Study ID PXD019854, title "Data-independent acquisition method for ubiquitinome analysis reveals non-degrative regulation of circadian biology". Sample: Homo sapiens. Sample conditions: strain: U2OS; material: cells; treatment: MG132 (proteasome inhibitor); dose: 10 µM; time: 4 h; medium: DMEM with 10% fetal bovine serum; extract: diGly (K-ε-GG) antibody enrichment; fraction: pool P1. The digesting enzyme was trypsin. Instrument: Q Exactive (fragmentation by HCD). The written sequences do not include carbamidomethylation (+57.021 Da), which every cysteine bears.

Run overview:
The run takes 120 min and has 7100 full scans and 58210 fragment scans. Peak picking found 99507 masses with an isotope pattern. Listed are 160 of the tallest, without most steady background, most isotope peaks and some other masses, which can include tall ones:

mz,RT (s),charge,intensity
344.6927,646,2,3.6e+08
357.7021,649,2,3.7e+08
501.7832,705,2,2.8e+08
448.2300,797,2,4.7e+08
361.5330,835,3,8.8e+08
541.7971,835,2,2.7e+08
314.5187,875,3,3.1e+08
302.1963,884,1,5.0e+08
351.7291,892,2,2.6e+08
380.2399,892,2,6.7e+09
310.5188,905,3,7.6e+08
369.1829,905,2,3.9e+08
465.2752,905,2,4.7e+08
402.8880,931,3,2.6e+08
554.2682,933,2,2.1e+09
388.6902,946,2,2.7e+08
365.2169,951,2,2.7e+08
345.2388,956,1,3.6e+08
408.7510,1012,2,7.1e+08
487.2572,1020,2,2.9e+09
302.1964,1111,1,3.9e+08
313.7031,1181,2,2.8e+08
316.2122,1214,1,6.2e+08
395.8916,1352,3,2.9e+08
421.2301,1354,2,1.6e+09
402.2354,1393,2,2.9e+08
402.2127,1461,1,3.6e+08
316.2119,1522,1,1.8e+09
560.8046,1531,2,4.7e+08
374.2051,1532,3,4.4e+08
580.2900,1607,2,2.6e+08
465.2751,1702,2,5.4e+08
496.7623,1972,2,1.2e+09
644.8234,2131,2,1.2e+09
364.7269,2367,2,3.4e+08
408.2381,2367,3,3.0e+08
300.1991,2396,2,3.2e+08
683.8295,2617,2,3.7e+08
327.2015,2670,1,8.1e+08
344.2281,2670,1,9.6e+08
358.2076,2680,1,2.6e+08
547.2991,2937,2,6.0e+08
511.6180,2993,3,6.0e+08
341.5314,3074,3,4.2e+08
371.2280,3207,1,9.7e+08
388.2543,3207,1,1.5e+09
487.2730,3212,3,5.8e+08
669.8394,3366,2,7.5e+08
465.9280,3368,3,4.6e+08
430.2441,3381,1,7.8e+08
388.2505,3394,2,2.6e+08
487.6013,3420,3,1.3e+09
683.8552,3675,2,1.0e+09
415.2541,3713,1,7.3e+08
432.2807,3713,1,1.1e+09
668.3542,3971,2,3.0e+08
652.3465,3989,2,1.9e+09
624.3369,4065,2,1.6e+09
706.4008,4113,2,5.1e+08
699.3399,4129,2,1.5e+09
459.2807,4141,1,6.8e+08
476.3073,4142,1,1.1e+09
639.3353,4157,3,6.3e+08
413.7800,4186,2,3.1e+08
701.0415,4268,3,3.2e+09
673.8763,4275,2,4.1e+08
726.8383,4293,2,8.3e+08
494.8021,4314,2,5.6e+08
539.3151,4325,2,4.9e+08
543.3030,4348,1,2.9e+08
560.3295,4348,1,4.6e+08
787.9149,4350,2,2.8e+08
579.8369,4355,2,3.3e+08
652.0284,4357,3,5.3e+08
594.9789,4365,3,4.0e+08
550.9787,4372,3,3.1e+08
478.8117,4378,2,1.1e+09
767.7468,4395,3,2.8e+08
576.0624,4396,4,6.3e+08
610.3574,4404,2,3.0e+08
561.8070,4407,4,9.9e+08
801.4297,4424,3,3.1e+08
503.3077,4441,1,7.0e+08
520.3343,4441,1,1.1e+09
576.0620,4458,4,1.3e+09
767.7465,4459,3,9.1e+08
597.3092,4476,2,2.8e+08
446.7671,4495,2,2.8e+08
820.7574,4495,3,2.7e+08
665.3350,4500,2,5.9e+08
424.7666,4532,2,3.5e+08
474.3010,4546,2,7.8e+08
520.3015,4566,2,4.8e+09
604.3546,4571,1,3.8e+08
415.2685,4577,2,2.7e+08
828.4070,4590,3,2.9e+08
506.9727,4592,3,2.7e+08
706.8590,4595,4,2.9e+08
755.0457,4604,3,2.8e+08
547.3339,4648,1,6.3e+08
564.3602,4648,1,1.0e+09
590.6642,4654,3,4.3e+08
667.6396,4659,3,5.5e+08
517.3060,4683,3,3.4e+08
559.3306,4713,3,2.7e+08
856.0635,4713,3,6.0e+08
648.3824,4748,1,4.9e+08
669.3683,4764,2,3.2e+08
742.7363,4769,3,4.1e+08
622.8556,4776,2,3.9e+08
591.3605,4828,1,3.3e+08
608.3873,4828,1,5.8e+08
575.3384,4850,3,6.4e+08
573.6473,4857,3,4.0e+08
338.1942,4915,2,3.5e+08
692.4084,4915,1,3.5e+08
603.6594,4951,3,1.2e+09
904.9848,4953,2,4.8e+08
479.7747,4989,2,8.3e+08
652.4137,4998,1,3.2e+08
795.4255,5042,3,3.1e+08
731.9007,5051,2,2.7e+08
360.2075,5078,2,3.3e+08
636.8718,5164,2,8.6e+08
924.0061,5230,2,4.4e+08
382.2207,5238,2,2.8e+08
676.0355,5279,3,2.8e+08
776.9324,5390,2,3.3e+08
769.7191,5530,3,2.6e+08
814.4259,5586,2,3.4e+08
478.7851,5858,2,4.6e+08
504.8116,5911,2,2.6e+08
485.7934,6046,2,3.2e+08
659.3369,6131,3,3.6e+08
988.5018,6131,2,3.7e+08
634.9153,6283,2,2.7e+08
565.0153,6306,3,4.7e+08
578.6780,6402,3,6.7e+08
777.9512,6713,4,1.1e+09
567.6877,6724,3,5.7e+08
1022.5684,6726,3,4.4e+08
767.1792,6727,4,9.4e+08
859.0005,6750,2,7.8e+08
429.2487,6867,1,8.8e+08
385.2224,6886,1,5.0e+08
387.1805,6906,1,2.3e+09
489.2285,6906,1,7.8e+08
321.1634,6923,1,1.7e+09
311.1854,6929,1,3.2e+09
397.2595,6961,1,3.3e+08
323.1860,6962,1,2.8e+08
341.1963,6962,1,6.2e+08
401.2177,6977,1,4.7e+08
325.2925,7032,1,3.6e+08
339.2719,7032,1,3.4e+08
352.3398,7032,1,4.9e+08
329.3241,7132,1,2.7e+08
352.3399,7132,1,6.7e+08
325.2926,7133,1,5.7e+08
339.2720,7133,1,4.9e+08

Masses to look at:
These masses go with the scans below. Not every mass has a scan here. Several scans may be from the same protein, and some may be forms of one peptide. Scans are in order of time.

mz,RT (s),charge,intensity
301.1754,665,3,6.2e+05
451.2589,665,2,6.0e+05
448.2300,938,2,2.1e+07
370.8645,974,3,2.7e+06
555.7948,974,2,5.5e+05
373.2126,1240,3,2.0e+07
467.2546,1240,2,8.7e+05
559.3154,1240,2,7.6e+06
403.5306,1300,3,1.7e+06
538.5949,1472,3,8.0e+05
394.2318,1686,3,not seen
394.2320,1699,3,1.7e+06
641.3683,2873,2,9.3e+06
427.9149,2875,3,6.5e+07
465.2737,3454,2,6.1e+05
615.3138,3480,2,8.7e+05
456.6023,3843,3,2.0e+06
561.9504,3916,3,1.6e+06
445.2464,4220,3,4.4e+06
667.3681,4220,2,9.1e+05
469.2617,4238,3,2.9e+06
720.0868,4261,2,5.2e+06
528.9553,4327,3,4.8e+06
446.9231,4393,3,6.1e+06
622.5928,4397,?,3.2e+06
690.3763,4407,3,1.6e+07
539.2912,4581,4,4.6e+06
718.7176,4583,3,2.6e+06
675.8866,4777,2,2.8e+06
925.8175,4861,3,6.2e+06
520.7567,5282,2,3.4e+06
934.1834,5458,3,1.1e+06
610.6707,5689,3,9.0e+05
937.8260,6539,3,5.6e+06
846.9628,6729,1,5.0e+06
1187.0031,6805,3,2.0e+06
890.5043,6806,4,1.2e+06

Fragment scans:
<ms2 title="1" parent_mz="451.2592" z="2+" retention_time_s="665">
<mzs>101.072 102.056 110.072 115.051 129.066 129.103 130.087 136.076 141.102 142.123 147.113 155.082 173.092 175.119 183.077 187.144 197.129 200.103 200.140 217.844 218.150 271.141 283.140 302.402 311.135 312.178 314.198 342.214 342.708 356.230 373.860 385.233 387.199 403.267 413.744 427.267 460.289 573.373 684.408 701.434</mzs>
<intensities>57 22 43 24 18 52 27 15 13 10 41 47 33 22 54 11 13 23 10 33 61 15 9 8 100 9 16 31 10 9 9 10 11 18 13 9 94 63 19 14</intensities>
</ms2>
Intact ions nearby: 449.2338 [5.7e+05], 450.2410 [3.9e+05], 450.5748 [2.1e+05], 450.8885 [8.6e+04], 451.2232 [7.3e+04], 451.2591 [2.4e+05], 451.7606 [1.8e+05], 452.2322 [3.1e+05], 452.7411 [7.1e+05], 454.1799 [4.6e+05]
Likeliest peptide: EAQLK[GG]AK, 99%
Marked peaks:
Q immonium 101.07
a1 102.06
y1-H2O 129.10
y1-NH3 130.09
y1 147.11
a2 173.09
b2-H2O 183.08
internal-AQ 200.10
y2-H2O 200.14
y2 218.15
b3-H2O 311.14
y5-NH3²⁺ 342.71
internal-LK[GG] 356.23
internal-LK[GG]A 427.27
y3 460.29
y4 573.37
y5-NH3 684.41
y5 701.43

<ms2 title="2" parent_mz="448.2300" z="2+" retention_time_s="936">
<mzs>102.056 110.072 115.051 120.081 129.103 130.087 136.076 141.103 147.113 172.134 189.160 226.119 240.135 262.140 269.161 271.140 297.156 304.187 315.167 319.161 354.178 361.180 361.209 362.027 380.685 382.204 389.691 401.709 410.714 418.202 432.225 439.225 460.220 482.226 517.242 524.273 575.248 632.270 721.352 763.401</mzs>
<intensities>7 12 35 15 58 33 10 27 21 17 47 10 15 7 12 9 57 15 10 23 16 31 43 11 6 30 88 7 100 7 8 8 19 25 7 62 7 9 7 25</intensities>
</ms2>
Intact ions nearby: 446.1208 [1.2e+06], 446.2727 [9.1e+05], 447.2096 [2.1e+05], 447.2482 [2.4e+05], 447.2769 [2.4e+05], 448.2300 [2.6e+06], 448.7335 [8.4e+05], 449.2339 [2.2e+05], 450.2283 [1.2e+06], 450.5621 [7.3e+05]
Likeliest peptide: NKEVDYK, 35%; or another sequence or form, 65%
Marked peaks:
E immonium 102.06
y1-H2O 129.10
y1-NH3 130.09
Y immonium 136.08
y1 147.11
b2-NH3 226.12
b3-H2O 354.18
y6-H2O²⁺ 382.20
p-H2O²⁺ 439.23
y4 524.27
y6-H2O 763.40

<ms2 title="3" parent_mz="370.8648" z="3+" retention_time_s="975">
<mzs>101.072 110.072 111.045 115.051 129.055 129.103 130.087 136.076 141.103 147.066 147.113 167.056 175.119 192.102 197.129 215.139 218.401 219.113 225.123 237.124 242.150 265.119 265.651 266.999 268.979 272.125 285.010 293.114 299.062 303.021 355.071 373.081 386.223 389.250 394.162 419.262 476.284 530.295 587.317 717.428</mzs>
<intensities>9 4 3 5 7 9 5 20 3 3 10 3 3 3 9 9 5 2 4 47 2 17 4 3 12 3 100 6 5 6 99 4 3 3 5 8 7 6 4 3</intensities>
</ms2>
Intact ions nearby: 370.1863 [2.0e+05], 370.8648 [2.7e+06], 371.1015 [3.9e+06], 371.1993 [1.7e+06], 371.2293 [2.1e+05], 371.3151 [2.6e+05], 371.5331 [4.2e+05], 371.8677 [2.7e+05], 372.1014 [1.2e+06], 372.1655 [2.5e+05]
Likeliest peptide: TYELQSK[GG]K, 99%
Marked peaks:
Q immonium 101.07
y1-H2O 129.10
y1-NH3 130.09
Y immonium 136.08
y1 147.11
a2 237.12
b2 265.12
y2 389.25
b3 394.16
y3 476.28
y4-NH3 587.32
y5 717.43

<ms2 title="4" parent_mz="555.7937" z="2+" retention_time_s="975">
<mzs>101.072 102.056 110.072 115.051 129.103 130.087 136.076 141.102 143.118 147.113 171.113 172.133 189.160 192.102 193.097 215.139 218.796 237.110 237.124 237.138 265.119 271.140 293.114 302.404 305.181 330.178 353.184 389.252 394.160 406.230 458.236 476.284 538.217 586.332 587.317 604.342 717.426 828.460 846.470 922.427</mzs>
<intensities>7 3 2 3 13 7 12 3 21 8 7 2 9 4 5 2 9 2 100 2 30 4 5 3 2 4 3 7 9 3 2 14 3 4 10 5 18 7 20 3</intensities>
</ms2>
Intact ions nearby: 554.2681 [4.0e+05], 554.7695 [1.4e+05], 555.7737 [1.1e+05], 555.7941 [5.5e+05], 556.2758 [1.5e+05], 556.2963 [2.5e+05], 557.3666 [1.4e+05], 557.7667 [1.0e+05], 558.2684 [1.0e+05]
Same neutral mass as scan 3, in a different charge state and at about the same time. Shared peaks include that scan's b2, b3, y1, y2, y3 and y5.
Likeliest peptide: TYELQSK[GG]K, 99%
Marked peaks:
Q immonium 101.07
E immonium 102.06
y1-H2O 129.10
y1-NH3 130.09
Y immonium 136.08
y1 147.11
a2 237.12
b2 265.12
internal-YE 293.11
internal-SK[GG] 330.18
y2 389.25
b3 394.16
internal-QSK[GG] 458.24
y3 476.28
y4-H2O 586.33
y4-NH3 587.32
y4 604.34
y5 717.43
y6-H2O 828.46
y6 846.47

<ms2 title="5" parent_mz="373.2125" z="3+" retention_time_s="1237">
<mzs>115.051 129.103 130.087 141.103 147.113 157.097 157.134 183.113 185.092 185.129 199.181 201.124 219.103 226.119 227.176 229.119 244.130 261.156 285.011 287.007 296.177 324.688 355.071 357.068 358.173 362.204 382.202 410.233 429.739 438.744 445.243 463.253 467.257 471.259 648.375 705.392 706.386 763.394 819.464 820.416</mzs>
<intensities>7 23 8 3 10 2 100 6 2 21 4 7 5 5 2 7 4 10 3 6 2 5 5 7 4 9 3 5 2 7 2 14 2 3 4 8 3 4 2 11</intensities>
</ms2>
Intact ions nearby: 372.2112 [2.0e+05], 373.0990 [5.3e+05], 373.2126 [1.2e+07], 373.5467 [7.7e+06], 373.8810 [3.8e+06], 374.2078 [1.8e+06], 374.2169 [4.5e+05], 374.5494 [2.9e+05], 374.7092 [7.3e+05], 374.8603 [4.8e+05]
Likeliest peptide: AILDK[GG]TTNK, 99%
Marked peaks:
y1-H2O 129.10
y1-NH3 130.09
y1 147.11
a2 157.13
b2 185.13
internal-IL-CO 199.18
internal-LD-CO 201.12
internal-IL 227.18
internal-LD 229.12
y2-NH3 244.13
y2 261.16
internal-DK[GG] 358.17
y3 362.20
y4-H2O 445.24
y4 463.25
y7²⁺ 467.26
internal-LDK[GG] 471.26
y5 705.39
y6 820.42

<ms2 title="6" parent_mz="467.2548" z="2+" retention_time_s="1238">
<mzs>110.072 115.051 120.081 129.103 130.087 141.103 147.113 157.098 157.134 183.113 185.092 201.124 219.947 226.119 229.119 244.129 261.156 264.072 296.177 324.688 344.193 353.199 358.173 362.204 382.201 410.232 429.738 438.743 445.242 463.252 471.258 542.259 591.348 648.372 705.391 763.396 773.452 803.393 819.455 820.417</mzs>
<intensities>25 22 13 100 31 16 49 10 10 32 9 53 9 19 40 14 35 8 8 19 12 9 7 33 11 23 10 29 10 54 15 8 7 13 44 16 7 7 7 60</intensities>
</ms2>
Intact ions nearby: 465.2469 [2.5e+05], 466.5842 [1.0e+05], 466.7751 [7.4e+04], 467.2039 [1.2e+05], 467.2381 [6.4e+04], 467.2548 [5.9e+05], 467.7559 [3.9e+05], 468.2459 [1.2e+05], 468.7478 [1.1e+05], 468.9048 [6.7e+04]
Compared with scan 5, the neutral mass is about 184.12 Da lighter. The two peak together, so the shorter may have broken off the longer in the ion source. Recurring here: scan 5's y1, y2, y3, y4, y5 and y6.
Likeliest peptide: LDK[GG]TTNK, 99%
Marked peaks:
y1-H2O 129.10
y1-NH3 130.09
y1 147.11
a2 201.12
b2 229.12
y2-NH3 244.13
y2 261.16
y3-H2O 344.19
y5²⁺ 353.20
internal-DK[GG] 358.17
y3 362.20
y4-H2O 445.24
y4 463.25
b3 471.26
y5 705.39
y6-NH3 803.39
y6 820.42

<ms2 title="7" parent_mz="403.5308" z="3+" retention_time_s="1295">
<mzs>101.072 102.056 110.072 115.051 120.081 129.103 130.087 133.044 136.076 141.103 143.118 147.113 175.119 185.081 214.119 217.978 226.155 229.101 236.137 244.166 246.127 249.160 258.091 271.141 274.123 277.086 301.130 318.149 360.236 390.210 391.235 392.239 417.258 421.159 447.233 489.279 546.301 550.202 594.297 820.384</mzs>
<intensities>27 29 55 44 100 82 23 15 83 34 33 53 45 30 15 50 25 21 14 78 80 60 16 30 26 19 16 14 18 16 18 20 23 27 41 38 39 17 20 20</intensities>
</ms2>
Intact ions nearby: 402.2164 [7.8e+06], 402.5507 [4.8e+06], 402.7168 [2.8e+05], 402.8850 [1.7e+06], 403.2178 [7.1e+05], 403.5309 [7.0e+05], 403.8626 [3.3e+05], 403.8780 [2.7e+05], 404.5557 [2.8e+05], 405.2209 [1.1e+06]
Likeliest peptide: CIM[Oxidation]EIEK[GG]R, 99%
Marked peaks:
E immonium 102.06
a1 133.04
y1 175.12
a2 246.13
b2 274.12
y2 417.26
b3 421.16
y3 546.30
b4 550.20

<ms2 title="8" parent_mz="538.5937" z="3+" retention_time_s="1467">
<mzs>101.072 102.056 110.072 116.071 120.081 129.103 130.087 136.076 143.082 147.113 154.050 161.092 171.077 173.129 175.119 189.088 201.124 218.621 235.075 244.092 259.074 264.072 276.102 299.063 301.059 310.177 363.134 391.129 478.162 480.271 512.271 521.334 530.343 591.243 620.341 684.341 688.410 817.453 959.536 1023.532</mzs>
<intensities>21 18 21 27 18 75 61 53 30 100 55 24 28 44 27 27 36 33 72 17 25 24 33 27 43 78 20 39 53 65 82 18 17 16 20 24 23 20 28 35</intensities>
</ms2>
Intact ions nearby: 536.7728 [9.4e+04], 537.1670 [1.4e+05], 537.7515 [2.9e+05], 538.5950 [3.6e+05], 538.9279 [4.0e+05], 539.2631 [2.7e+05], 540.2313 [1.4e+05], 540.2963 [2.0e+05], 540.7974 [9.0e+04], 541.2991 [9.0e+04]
Likeliest peptide: ISM[Oxidation]QDPK[GG]M[Oxidation]QVYK, 90%
Marked peaks:
Q immonium 101.07
y1-H2O 129.10
y1-NH3 130.09
Y immonium 136.08
y1 147.11
a2 173.13
b2 201.12
y2 310.18
internal-SM[Oxidation]Q 363.13
internal-M[Oxidation]QD 391.13
internal-SM[Oxidation]QD 478.16
y7-CH4SO²⁺ 480.27
y7²⁺ 512.27
b5 591.24
y5-CH4SO 620.34
y5 684.34
y7-CH4SO 959.54
y7 1023.53

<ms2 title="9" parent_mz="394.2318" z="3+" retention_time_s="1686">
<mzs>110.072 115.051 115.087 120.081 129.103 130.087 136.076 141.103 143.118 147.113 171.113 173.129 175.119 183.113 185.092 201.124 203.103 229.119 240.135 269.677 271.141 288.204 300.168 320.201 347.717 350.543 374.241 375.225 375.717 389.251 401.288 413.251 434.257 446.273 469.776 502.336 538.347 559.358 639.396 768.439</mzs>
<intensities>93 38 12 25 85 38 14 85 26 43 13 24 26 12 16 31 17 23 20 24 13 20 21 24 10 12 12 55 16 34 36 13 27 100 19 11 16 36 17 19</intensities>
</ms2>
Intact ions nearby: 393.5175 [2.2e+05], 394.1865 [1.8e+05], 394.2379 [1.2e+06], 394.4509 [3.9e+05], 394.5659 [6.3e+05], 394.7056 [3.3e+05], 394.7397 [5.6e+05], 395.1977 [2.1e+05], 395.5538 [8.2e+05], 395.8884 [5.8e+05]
Likeliest peptide: K[GG]AVETHLLR, 99%
Marked peaks:
H immonium 110.07
y1 175.12
y4²⁺ 269.68
y2 288.20
y5²⁺ 320.20
y6-H2O²⁺ 375.72
y3 401.29
b3 413.25
y7²⁺ 434.26
y8²⁺ 469.78
y4 538.35
y5 639.40
y6 768.44

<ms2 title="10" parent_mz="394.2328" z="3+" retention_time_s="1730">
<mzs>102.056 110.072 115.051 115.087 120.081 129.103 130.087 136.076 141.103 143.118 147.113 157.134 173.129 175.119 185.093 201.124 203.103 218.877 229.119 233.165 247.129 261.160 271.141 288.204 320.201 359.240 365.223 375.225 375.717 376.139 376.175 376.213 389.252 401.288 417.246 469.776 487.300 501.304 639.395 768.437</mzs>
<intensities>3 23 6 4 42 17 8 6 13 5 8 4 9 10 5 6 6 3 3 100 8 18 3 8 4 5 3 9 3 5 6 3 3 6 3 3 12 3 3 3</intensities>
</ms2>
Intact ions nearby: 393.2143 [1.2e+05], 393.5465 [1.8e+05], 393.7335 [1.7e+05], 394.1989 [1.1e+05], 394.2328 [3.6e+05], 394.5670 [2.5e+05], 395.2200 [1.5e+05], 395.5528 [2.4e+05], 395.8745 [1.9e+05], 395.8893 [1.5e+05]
The same precursor as scan 9. Recurring here: that scan's y1, y2, y3, y5, y5²⁺, y6 and y8²⁺.
Likeliest peptide: K[GG]AVETHLLR, 99%
Marked peaks:
E immonium 102.06
H immonium 110.07
y1 175.12
y2 288.20
y5²⁺ 320.20
y6-H2O²⁺ 375.72
y6-NH3²⁺ 376.21
y3 401.29
y8²⁺ 469.78
y5 639.40
y6 768.44

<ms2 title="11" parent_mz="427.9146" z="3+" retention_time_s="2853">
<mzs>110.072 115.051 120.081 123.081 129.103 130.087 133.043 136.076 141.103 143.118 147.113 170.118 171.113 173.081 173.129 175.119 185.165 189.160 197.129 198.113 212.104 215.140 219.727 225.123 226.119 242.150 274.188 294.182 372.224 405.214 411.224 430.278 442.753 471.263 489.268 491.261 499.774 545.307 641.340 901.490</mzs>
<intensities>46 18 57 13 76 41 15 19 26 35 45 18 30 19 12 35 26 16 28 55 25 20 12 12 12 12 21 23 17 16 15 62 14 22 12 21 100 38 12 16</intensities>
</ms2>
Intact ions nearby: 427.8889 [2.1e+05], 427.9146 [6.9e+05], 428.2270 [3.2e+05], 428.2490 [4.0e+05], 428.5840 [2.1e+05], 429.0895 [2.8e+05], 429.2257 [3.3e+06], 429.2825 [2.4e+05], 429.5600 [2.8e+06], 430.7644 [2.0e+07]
Likeliest peptide: LGLPNK[GG]DGVVR, 99%
Marked peaks:
a2 143.12
b2 171.11
y1 175.12
y2 274.19
y4 430.28
y8-NH3²⁺ 491.26
y8²⁺ 499.77
y5 545.31
y7 901.49

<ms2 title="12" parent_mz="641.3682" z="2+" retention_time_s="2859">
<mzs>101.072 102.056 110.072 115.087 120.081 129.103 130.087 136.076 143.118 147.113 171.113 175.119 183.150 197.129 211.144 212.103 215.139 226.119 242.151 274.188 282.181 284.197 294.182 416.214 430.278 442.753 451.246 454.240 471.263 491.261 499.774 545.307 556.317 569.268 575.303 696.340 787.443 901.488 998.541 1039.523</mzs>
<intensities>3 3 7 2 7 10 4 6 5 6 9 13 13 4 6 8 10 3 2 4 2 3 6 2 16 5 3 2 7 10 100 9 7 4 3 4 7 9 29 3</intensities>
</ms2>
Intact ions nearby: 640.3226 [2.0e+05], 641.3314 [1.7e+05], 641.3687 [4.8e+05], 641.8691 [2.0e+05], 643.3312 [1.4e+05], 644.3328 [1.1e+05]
Same neutral mass as scan 11, at another charge and at about the same time. Shared peaks include scan 11's b2, y1, y2, y4, y5, y7 and y8²⁺.
Likeliest peptide: LGLPNK[GG]DGVVR, 99%
Marked peaks:
a2 143.12
b2 171.11
y1 175.12
internal-LP-CO 183.15
internal-LP 211.14
internal-PN 212.10
y2 274.19
b3 284.20
y4 430.28
y7²⁺ 451.25
internal-PNK[GG] 454.24
y8-NH3²⁺ 491.26
y8²⁺ 499.77
y5 545.31
y9²⁺ 556.32
internal-PNK[GG]D 569.27
y6 787.44
y7 901.49
y8 998.54

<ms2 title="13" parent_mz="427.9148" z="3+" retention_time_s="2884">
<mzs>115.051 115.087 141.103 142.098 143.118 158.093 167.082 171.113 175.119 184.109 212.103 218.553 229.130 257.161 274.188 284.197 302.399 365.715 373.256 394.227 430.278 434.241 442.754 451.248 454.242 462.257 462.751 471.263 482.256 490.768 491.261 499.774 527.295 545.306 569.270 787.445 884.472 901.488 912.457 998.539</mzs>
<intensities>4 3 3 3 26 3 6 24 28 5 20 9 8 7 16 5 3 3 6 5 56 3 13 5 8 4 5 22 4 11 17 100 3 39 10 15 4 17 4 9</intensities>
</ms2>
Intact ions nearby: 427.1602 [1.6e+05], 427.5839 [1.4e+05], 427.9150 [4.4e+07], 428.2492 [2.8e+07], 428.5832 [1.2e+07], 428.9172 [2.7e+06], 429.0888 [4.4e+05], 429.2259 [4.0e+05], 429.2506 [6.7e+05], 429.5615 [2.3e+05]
The same precursor as scan 11. Recurring here: scan 11's b2, y1, y2, y4, y5, y7 and y8²⁺.
Likeliest peptide: LGLPNK[GG]DGVVR, 99%
Marked peaks:
a2 143.12
y1-NH3 158.09
b2 171.11
y1 175.12
internal-PN-CO 184.11
internal-PN 212.10
y2-NH3 257.16
y2 274.19
b3 284.20
y3 373.26
y6²⁺ 394.23
y4 430.28
y7²⁺ 451.25
internal-PNK[GG] 454.24
y8-H2O²⁺ 490.77
y8-NH3²⁺ 491.26
y8²⁺ 499.77
y5-H2O 527.30
y5 545.31
internal-PNK[GG]D 569.27
y6 787.45
y7 901.49
y8 998.54

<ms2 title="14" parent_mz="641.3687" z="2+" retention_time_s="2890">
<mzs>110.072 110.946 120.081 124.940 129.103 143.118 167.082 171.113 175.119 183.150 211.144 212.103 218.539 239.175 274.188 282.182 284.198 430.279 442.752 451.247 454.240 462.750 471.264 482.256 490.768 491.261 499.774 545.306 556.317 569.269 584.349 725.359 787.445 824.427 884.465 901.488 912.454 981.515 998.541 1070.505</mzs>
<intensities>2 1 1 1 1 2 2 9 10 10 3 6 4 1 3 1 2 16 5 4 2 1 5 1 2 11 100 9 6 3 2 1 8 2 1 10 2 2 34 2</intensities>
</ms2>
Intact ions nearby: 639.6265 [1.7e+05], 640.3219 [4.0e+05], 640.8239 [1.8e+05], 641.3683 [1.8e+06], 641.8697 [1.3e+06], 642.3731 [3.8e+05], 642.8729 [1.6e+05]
Same neutral mass as scan 13, at another charge and at about the same time. Shared peaks include scan 13's y2, y4, y5, y6, y7, y7²⁺, y8 and y8²⁺.
Likeliest peptide: LGLPNK[GG]DGVVR, 99%
Marked peaks:
a2 143.12
b2 171.11
y1 175.12
internal-LP-CO 183.15
internal-LP 211.14
internal-PN 212.10
y2 274.19
b3 284.20
y4 430.28
y7²⁺ 451.25
internal-PNK[GG] 454.24
y8-H2O²⁺ 490.77
y8-NH3²⁺ 491.26
y8²⁺ 499.77
y5 545.31
y9²⁺ 556.32
internal-PNK[GG]D 569.27
internal-PNK[GG]DGV 725.36
y6 787.45
y7-NH3 884.47
y7 901.49
y8-NH3 981.52
y8 998.54

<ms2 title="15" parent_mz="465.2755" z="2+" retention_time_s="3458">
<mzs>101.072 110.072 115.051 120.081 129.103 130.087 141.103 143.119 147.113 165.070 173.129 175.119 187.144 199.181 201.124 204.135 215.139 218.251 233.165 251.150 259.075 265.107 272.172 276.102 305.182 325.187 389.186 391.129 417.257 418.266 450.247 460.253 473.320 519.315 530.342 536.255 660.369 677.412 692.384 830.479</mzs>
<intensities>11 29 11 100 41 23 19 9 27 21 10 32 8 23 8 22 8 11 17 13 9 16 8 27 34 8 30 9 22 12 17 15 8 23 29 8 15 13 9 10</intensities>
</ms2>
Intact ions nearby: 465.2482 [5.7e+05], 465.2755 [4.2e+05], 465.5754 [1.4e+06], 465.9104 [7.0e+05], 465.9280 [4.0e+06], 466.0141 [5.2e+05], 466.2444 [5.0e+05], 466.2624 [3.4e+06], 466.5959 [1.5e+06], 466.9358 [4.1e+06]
Likeliest peptide: no peptide assigned

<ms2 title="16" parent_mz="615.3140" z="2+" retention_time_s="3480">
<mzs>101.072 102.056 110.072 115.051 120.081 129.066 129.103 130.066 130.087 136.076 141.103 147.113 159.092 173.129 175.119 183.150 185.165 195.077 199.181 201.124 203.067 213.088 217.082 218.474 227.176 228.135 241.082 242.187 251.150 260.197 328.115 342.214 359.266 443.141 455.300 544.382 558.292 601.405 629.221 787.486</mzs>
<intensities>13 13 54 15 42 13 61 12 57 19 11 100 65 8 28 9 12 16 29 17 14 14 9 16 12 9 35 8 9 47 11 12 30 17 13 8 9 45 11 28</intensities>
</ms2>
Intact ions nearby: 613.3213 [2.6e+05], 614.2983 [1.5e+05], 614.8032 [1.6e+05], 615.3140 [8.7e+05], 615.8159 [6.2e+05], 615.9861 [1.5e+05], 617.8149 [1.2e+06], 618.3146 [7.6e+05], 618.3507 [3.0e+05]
Likeliest peptide: [Gln->pyro-Glu]-QESDWK[GG]VLK, 99%
Marked peaks:
Q immonium 101.07
E immonium 102.06
y1-H2O 129.10
y1-NH3 130.09
y1 147.11
W immonium 159.09
internal-SD 203.07
a2 213.09
internal-ES 217.08
b2 241.08
y2-H2O 242.19
y2 260.20
b3 328.12
internal-K[GG]V 342.21
y3 359.27
b4 443.14
internal-K[GG]VL 455.30
y4 601.41
b5 629.22
y5 787.49

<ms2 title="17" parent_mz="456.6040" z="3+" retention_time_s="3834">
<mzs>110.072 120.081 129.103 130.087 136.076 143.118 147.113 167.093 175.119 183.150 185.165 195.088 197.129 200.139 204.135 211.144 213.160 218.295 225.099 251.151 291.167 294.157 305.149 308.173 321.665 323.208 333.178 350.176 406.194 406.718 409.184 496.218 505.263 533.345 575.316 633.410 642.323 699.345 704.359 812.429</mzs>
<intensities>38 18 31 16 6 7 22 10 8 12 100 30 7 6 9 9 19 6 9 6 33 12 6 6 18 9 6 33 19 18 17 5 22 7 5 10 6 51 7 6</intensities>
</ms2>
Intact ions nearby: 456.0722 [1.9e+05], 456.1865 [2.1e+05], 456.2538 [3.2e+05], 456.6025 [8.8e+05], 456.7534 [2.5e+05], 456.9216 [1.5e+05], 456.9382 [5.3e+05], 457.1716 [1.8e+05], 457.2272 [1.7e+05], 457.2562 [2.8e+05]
Likeliest peptide: QIVPLLEK[GG]ADK, 90%
Marked peaks:
y1-H2O 129.10
y1-NH3 130.09
y1 147.11
y3²⁺ 167.09
b3-H2O 323.21
y3 333.18
b5-H2O 533.35
y4 575.32
y5 704.36

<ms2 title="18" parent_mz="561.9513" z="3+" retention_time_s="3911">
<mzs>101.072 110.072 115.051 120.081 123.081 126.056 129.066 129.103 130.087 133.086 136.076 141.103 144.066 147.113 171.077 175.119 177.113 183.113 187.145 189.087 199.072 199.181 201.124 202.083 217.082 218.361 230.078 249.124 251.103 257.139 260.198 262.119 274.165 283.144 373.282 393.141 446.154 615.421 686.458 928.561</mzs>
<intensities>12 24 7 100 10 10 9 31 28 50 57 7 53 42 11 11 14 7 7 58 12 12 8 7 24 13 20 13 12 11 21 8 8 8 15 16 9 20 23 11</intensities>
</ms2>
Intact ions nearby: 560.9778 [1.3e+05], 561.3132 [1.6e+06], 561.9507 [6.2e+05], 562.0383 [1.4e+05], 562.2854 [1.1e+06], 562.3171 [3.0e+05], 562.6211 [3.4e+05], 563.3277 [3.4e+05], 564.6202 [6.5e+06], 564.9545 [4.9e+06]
Likeliest peptide: DTNDYFNQAK[GG]ILK, 99%
Marked peaks:
Q immonium 101.07
F immonium 120.08
y1-H2O 129.10
y1-NH3 130.09
Y immonium 136.08
y1 147.11
y3²⁺ 187.15
a2 189.09
b2-H2O 199.07
internal-ND-CO 202.08
b2 217.08
internal-ND 230.08
y2 260.20
internal-FN 262.12
y3 373.28
internal-NDY 393.14
b4 446.15
y4 615.42
y5 686.46
y7 928.56

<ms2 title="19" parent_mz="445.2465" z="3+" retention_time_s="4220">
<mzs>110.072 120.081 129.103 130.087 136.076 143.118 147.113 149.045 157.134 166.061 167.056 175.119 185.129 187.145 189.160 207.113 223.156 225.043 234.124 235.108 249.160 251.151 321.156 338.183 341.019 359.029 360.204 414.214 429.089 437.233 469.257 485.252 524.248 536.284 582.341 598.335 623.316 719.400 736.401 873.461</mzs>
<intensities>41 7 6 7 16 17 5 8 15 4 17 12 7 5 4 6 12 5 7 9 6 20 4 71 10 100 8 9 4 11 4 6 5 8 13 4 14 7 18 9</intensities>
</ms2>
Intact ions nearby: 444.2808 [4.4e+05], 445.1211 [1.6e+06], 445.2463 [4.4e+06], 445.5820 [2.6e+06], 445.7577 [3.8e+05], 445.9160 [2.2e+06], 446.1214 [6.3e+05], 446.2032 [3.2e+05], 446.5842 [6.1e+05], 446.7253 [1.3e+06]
Likeliest peptide: IAYIHLVADYR, 99%
Marked peaks:
H immonium 110.07
Y immonium 136.08
a2 157.13
y1 175.12
b2 185.13
internal-AY-CO 207.11
internal-IH-CO 223.16
internal-AY 235.11
internal-IH 251.15
y2-NH3 321.16
y2 338.18
internal-YIH 414.21
y7²⁺ 437.23
internal-AYIH 485.25
y4 524.25
b5 598.34
y5 623.32
y6 736.40
y7 873.46

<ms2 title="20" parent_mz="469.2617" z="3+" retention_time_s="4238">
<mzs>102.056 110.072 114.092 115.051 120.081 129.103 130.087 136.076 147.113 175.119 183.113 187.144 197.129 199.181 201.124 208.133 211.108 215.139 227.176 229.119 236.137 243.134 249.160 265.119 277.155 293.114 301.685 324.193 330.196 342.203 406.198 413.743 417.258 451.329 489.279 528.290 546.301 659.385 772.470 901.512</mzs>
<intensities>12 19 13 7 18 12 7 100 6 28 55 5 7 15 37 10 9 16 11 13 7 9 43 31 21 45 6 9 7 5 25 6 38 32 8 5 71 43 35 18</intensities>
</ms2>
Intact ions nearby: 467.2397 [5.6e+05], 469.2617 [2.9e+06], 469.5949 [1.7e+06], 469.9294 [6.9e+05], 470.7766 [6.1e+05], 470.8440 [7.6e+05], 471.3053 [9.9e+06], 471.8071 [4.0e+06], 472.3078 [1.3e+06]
Likeliest peptide: EVLYELIEK[GG]R, 99%
Marked peaks:
a1 102.06
Y immonium 136.08
y1 175.12
internal-LI-CO 199.18
a2 201.12
b2-H2O 211.11
internal-EL-CO 215.14
internal-LI 227.18
b2 229.12
internal-EL 243.13
internal-LY-CO 249.16
internal-YE-CO 265.12
internal-LY 277.16
internal-YE 293.11
b3-H2O 324.19
y4²⁺ 330.20
b3 342.20
internal-LYE 406.20
y2 417.26
y3-H2O 528.29
y3 546.30
y4 659.39
y5 772.47
y6 901.51

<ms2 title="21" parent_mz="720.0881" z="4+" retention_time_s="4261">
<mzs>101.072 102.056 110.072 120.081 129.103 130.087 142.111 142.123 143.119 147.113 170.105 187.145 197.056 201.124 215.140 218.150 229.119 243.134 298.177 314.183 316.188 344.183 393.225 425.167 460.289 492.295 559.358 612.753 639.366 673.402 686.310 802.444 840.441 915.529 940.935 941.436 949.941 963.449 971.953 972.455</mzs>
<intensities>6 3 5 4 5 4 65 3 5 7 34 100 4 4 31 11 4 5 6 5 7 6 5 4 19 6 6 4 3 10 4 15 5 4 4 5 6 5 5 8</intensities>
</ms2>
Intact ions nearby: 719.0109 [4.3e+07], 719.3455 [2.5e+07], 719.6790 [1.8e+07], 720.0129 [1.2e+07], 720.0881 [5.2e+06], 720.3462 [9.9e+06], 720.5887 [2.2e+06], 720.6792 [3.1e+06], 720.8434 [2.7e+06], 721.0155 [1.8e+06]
Likeliest peptide: IDIHSCNHEAEK[GG]LGCSASNFVFAR picked at isotope +1, 60%; or another sequence or form, 40%
Marked peaks:
E immonium 102.06
H immonium 110.07
F immonium 120.08
a2 201.12
b2 229.12
y3 393.23
y4 492.30
y5 639.37
y7 840.44

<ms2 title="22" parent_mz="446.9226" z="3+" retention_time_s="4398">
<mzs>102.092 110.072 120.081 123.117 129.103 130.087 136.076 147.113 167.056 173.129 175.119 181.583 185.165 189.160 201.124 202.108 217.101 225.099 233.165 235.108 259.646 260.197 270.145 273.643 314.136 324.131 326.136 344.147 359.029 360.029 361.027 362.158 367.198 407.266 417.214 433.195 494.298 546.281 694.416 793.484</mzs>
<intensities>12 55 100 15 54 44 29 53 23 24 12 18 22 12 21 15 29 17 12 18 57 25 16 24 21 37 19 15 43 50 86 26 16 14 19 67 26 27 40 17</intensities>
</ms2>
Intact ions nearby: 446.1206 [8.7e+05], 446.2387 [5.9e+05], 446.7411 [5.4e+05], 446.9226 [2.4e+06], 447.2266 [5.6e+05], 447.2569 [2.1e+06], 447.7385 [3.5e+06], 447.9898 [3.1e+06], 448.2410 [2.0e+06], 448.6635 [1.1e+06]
Likeliest peptide: HSHALVSLSFLK, 99%
Marked peaks:
H immonium 110.07
F immonium 120.08
y1-H2O 129.10
y1-NH3 130.09
y1 147.11
internal-SL-CO 173.13
b3²⁺ 181.58
internal-SL 201.12
b4²⁺ 217.10
b2 225.10
internal-SF 235.11
y2 260.20
b5²⁺ 273.64
b3-H2O 344.15
b3 362.16
y3 407.27
b4 433.20
y4 494.30
b5 546.28
y6 694.42
y7 793.48

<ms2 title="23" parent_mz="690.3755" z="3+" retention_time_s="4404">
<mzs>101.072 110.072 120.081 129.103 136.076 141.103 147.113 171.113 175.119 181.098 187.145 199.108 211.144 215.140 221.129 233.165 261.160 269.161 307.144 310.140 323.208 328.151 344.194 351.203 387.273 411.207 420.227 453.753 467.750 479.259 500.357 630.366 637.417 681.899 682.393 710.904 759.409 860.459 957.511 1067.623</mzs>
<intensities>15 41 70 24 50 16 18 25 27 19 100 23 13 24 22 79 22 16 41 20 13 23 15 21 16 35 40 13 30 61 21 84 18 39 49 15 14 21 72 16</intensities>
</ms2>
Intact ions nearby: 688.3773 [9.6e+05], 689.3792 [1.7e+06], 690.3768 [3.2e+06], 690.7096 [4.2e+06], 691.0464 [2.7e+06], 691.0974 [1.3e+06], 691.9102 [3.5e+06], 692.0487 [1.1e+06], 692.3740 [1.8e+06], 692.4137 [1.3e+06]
Likeliest peptide: FIK[GG]TPPGVSAPTEPLLCK, 99%
Marked peaks:
F immonium 120.08
y1-H2O 129.10
y1 147.11
internal-TP-CO 171.11
internal-TP-H2O 181.10
internal-TP 199.11
internal-PL 211.14
a2 233.17
b2 261.16
y2 307.14
internal-PTE-H2O 310.14
internal-PTE 328.15
internal-K[GG]T 344.19
b5²⁺ 351.20
y3 420.23
y8²⁺ 479.26
y5 630.37
y6 759.41
y7 860.46
y8 957.51

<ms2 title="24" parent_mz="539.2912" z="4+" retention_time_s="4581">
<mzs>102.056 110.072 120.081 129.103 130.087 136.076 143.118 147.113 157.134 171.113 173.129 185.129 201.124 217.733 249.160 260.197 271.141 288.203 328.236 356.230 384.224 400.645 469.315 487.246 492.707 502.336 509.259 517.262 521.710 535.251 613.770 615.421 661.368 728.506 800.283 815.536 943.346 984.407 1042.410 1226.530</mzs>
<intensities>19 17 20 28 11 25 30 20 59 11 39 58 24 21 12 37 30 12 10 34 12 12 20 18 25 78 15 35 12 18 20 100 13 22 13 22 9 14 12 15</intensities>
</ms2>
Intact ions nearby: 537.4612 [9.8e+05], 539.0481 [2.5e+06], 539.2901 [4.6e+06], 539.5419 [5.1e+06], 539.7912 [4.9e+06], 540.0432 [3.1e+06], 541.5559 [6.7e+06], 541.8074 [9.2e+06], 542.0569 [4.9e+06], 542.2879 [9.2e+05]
Likeliest peptide: LAVCQHCDLELSILK[GG]LK, 99%
Marked peaks:
E immonium 102.06
H immonium 110.07
y1-H2O 129.10
y1-NH3 130.09
internal-AV-CO 143.12
y1 147.11
a2 157.13
internal-AV 171.11
internal-LS-CO 173.13
b2 185.13
internal-LS 201.12
y2 260.20
internal-LK[GG]-CO 328.24
internal-LK[GG] 356.23
internal-ILK[GG] 469.32
b8²⁺ 492.71
y3 502.34
b10²⁺ 613.77
y4 615.42
y5 728.51
y6 815.54
b8 984.41
b10 1226.53

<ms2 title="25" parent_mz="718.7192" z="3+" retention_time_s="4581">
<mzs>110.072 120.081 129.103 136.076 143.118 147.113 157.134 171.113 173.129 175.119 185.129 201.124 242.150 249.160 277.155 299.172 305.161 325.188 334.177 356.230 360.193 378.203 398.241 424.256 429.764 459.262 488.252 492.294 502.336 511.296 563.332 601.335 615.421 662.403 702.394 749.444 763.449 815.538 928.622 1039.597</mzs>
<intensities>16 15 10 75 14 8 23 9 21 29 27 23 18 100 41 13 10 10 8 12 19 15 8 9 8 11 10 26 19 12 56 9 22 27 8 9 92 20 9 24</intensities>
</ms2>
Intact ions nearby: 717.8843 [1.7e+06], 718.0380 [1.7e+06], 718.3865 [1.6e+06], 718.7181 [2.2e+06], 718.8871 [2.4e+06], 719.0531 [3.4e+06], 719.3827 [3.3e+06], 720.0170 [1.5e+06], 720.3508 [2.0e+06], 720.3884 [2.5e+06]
Same neutral mass as scan 24, in a different charge state and at about the same time. Recurring here: that scan's b2, y1, y3, y4 and y6.
Likeliest peptide: LAVCQHCDLELSILK[GG]LK, 90%
Marked peaks:
H immonium 110.07
y1-H2O 129.10
y1 147.11
a2 157.13
b2 185.13
y3 502.34
y4 615.42
y6 815.54
y7 928.62

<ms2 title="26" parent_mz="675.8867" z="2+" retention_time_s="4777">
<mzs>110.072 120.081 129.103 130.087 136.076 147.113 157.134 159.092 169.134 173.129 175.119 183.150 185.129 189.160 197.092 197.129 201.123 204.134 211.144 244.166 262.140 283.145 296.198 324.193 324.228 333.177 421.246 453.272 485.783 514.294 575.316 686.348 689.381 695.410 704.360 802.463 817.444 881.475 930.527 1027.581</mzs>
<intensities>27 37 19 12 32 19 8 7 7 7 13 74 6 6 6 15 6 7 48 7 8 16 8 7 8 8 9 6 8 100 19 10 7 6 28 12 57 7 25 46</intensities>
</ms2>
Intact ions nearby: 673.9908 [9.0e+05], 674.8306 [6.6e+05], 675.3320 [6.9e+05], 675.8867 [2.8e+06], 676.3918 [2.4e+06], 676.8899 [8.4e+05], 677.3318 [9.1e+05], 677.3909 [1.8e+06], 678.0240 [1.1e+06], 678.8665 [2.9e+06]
Compared with scan 17, this peptide measures about 17.03 Da lighter. Recurring here: that scan's y1, y3, y4 and y5.
Likeliest peptide: [Gln->pyro-Glu]-QIVPLLEK[GG]ADK, 99%
Marked peaks:
y1-H2O 129.10
y1-NH3 130.09
y1 147.11
internal-PL-CO 183.15
a2 197.13
internal-PL 211.14
y2 262.14
a3 296.20
b3 324.19
internal-PLL 324.23
y3 333.18
b4 421.25
internal-PLLE 453.27
y8²⁺ 514.29
y4 575.32
y5-H2O 686.35
internal-PLLEK[GG] 695.41
y5 704.36
y6 817.44
y7 930.53
y8 1027.58

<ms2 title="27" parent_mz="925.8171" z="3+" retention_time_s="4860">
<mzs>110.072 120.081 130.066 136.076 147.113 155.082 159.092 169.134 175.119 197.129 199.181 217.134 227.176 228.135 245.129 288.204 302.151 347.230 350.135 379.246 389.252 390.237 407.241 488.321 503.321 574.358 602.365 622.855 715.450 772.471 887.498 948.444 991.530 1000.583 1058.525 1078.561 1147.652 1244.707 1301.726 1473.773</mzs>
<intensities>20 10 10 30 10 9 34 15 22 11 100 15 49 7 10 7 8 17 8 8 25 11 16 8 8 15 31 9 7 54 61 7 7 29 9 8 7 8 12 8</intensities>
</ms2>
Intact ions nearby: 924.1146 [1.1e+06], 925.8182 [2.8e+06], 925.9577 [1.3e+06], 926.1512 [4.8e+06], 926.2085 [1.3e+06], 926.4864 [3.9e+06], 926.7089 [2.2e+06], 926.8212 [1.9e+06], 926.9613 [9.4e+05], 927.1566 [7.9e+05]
Likeliest peptide: LIYADK[GG]QEVQGDGPFLDGINVTIR, 99%
Marked peaks:
F immonium 120.08
Y immonium 136.08
internal-GP 155.08
y1 175.12
a2 199.18
internal-PF-CO 217.13
b2 227.18
internal-VQ 228.14
internal-PF 245.13
y2 288.20
internal-GPF 302.15
internal-YAD 350.14
y3 389.25
b3 390.24
y4 488.32
y5 602.37
y11²⁺ 622.86
y6 715.45
y7 772.47
y8 887.50
y9 1000.58
b8-NH3 1058.53
y10 1147.65
y11 1244.71
y12 1301.73
y14 1473.77

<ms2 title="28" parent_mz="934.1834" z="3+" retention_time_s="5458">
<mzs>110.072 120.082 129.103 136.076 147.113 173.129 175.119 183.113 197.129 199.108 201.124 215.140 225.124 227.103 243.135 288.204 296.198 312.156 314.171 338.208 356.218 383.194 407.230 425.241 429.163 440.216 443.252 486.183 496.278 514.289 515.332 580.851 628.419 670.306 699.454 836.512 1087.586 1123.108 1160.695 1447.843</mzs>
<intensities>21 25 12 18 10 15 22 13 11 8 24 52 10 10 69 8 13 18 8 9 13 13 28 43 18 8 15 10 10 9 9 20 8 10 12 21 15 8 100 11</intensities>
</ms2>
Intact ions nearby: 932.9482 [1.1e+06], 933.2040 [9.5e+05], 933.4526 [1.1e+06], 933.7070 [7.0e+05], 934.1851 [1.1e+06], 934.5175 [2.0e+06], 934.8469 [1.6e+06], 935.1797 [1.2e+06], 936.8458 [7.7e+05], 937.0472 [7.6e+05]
Likeliest peptide: ELISLAGPTDDIQSTVPQVHALNILR, 99%
Marked peaks:
H immonium 110.07
internal-IS-CO 173.13
y1 175.12
internal-IS-H2O 183.11
internal-VP 197.13
internal-PT 199.11
internal-IS 201.12
a2 215.14
b2-H2O 225.12
b2 243.14
y2 288.20
b3-H2O 338.21
b3 356.22
b4-H2O 425.24
internal-PTDD 429.16
b4 443.25
y4 515.33
y10²⁺ 580.85
y5 628.42
internal-PTDDIQ 670.31
y6 699.45
y7 836.51
y20²⁺ 1087.59
y21²⁺ 1123.11
y10 1160.70
y13 1447.84

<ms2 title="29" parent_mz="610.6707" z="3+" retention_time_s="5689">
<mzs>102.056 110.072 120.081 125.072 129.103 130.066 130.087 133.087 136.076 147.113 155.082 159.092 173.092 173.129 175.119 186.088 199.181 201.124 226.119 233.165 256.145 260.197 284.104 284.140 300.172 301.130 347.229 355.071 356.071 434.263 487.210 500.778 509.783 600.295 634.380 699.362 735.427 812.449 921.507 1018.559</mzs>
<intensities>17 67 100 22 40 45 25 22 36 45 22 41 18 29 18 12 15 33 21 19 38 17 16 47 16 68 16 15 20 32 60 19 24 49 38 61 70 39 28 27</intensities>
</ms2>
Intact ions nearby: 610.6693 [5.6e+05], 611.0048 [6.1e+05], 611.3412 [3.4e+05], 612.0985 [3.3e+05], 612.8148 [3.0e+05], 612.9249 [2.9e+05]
Likeliest peptide: YHWLVLPWTSISSLK, 99%
Marked peaks:
H immonium 110.07
y1-H2O 129.10
y1-NH3 130.09
Y immonium 136.08
y1 147.11
W immonium 159.09
internal-SI-CO 173.13
internal-SI 201.12
internal-PW-CO 256.15
y2 260.20
internal-PW 284.14
internal-WL 300.17
b2 301.13
y3 347.23
y4 434.26
b3 487.21
y9-H2O²⁺ 500.78
y9²⁺ 509.78
b4 600.30
y6 634.38
b5 699.36
y7 735.43
b6 812.45
y8 921.51
y9 1018.56

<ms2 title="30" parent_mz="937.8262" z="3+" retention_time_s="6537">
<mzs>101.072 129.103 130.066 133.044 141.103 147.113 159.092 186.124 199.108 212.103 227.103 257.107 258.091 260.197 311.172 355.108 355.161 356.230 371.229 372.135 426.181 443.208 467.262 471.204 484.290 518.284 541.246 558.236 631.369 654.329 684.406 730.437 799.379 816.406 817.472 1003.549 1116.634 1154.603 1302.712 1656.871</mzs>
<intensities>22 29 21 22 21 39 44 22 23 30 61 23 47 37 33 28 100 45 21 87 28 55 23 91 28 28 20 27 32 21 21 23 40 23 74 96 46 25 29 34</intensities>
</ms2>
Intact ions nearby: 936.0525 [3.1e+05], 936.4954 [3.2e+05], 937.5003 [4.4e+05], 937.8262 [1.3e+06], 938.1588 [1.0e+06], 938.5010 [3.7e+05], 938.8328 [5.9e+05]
Likeliest peptide: CPNVSLQK[GG]LPEQWLWSVLEEIK picked at isotope +1, 99%
Marked peaks:
Q immonium 101.07
y1-H2O 129.10
a1 133.04
y1 147.11
W immonium 159.09
internal-PE-CO 199.11
internal-PN 212.10
internal-PE 227.10
b2 258.09
y2 260.20
internal-PNV 311.17
b3-NH3 355.11
internal-PEQ 355.16
internal-K[GG]L 356.23
y3-H2O 371.23
b3 372.14
a4 443.21
b4 471.20
internal-LQK[GG] 484.29
y4 518.28
internal-PEQW 541.25
b5 558.24
y5 631.37
internal-PEQWL 654.33
y6 730.44
b7 799.38
y7 817.47
y8 1003.55
y9 1116.63
b9 1154.60
y10 1302.71
y13 1656.87

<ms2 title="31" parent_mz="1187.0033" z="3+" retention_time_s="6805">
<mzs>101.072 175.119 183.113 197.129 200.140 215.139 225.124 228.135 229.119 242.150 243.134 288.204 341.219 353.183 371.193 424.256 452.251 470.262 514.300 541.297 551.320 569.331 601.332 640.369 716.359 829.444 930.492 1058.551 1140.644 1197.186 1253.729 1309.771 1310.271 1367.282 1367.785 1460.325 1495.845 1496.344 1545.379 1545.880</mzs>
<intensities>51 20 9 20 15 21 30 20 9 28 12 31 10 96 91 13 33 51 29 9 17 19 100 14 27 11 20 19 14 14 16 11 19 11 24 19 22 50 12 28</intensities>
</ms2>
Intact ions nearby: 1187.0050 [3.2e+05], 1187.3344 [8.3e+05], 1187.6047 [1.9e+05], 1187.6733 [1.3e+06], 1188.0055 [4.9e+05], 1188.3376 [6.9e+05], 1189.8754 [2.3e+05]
Likeliest peptide: ELQVVAWDILLNIIERLLQQLQTLDSPELR, 99%
Marked peaks:
Q immonium 101.07
y1 175.12
internal-QV-CO 200.14
a2 215.14
b2-H2O 225.12
internal-QV 228.14
internal-DI 229.12
internal-LQ 242.15
b2 243.13
y2 288.20
internal-LQV 341.22
b3-H2O 353.18
b3 371.19
b4-H2O 452.25
b4 470.26
y4 514.30
b5-H2O 551.32
b5 569.33
y5 601.33
b6 640.37
y6 716.36
y7 829.44
y8 930.49
y9 1058.55
y22²⁺ 1309.77
y22²⁺ iso1 1310.27
y23²⁺ 1367.28
y23²⁺ iso1 1367.79
y24²⁺ 1460.33
y25²⁺ 1495.85
y25²⁺ iso1 1496.34
y26²⁺ 1545.38
y26²⁺ iso1 1545.88

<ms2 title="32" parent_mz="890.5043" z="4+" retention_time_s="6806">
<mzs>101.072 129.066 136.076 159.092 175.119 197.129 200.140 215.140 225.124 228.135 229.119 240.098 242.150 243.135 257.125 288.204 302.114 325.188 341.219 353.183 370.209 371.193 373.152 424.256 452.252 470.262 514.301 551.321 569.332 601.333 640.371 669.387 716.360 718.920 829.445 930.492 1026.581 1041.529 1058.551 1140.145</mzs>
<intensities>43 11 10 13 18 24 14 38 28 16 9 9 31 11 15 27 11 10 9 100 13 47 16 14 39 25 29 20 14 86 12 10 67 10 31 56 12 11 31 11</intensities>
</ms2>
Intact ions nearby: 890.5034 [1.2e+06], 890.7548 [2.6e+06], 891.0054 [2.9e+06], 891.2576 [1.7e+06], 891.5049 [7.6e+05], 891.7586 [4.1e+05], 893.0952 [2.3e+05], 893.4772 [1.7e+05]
The same neutral mass as scan 31, at another charge and at about the same time. The peaks in common include scan 31's y1, y2, y4, y5, y6, y7, y8 and y9.
Likeliest peptide: ELQVVAWDILLNIIERLLQQLQTLDSPELR, 99%
Marked peaks:
Q immonium 101.07
W immonium 159.09
y1 175.12
internal-QV-CO 200.14
a2 215.14
b2-H2O 225.12
internal-QV 228.14
internal-DI 229.12
internal-LQ 242.15
b2 243.14
internal-QQ 257.13
y2 288.20
internal-WD 302.11
internal-LQV 341.22
b3-H2O 353.18
internal-LQQ 370.21
b3 371.19
internal-AWD 373.15
b4-H2O 452.25
b4 470.26
y4 514.30
b5-H2O 551.32
b5 569.33
y5 601.33
b6 640.37
y6 716.36
y7 829.45
y8 930.49
y17²⁺ 1026.58
y9-NH3 1041.53
y9 1058.55
y19²⁺ 1140.15

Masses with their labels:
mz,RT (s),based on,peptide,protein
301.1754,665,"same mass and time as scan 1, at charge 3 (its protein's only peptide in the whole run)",EAQLK[GG]AK,KIF14 (rests on one peptide)
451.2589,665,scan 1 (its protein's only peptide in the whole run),EAQLK[GG]AK,KIF14 (rests on one peptide)
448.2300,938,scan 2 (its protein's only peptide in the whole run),NKEVDYK (only a guess),"DNAH10, if the peptide is right (rests on one peptide)"
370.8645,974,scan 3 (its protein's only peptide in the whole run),TYELQSK[GG]K,TGS1 (rests on one peptide)
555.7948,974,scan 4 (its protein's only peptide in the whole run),TYELQSK[GG]K,TGS1 (rests on one peptide)
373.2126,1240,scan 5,AILDK[GG]TTNK,RBMS1 (or a close relative)
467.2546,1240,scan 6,LDK[GG]TTNK,RBMS1 (or a close relative)
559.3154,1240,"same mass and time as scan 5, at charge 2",AILDK[GG]TTNK,RBMS1 (or a close relative)
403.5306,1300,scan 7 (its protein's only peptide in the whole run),CIM[Oxidation]EIEK[GG]R,SYDE2 (rests on one peptide)
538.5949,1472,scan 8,ISM[Oxidation]QDPK[GG]M[Oxidation]QVYK,APTX
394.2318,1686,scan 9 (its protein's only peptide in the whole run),K[GG]AVETHLLR,CFLAR (rests on one peptide)
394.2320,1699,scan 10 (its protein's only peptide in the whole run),K[GG]AVETHLLR,CFLAR (rests on one peptide)
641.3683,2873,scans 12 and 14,LGLPNK[GG]DGVVR,TSC2
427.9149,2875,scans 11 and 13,LGLPNK[GG]DGVVR,TSC2
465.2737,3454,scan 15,no label,-
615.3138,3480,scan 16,[Gln->pyro-Glu]-QESDWK[GG]VLK,TSC2
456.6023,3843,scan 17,QIVPLLEK[GG]ADK,THADA
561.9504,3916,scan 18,DTNDYFNQAK[GG]ILK,THADA
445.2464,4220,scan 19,IAYIHLVADYR,UBE3C
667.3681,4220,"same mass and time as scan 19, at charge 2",IAYIHLVADYR,UBE3C
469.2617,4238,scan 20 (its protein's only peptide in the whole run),EVLYELIEK[GG]R,TAFAZZIN (rests on one peptide)
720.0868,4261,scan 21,IDIHSCNHEAEK[GG]LGCSASNFVFAR picked at isotope +1 (uncertain),"IGF1R, if the peptide is right"
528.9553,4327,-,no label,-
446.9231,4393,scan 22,HSHALVSLSFLK,IGF1R
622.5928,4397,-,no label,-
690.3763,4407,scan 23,FIK[GG]TPPGVSAPTEPLLCK,RBMS1
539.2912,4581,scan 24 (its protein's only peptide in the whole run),LAVCQHCDLELSILK[GG]LK,TRAFD1 (rests on one peptide)
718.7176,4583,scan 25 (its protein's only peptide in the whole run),LAVCQHCDLELSILK[GG]LK,TRAFD1 (rests on one peptide)
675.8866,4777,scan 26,[Gln->pyro-Glu]-QIVPLLEK[GG]ADK,THADA
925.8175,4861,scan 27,LIYADK[GG]QEVQGDGPFLDGINVTIR,UBE3C
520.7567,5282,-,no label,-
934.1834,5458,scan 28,ELISLAGPTDDIQSTVPQVHALNILR,THADA
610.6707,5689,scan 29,YHWLVLPWTSISSLK,APTX
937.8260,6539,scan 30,CPNVSLQK[GG]LPEQWLWSVLEEIK picked at isotope +1,THADA
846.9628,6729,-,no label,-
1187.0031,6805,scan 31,ELQVVAWDILLNIIERLLQQLQTLDSPELR,TSC2
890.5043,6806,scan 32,ELQVVAWDILLNIIERLLQQLQTLDSPELR,TSC2

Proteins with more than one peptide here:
- Scans 5, 6 and 23: 3 peptides of RNA-binding motif, single-stranded-interacting protein 1 (RBMS1, P29558). These scans cover residues 93-101 and 205-222 of its 406 residues. 2 of the peptides could also come from a close relative.
- Scans 8 and 29: 2 peptides of Aprataxin (APTX, Q7Z2E3). These scans cover residues 187-198 and 214-228 of its 356 residues.
- Scans 11, 12, 13, 14, 16, 31 and 32: 3 peptides of Tuberin (TSC2, P49815). These scans cover residues 352-381, 629-639 and 699-707 of its 1807 residues.
- Scans 17, 18, 26, 28 and 30: 4 peptides of tRNA (32-2'-O)-methyltransferase regulator THADA (THADA, Q6YHU6). These scans cover residues 57-67, 999-1011, 1126-1147 and 1190-1215 of its 1953 residues.
- Scans 19 and 27: 2 peptides of Ubiquitin-protein ligase E3C (UBE3C, Q15386). These scans cover residues 705-728 and 917-927 of its 1083 residues.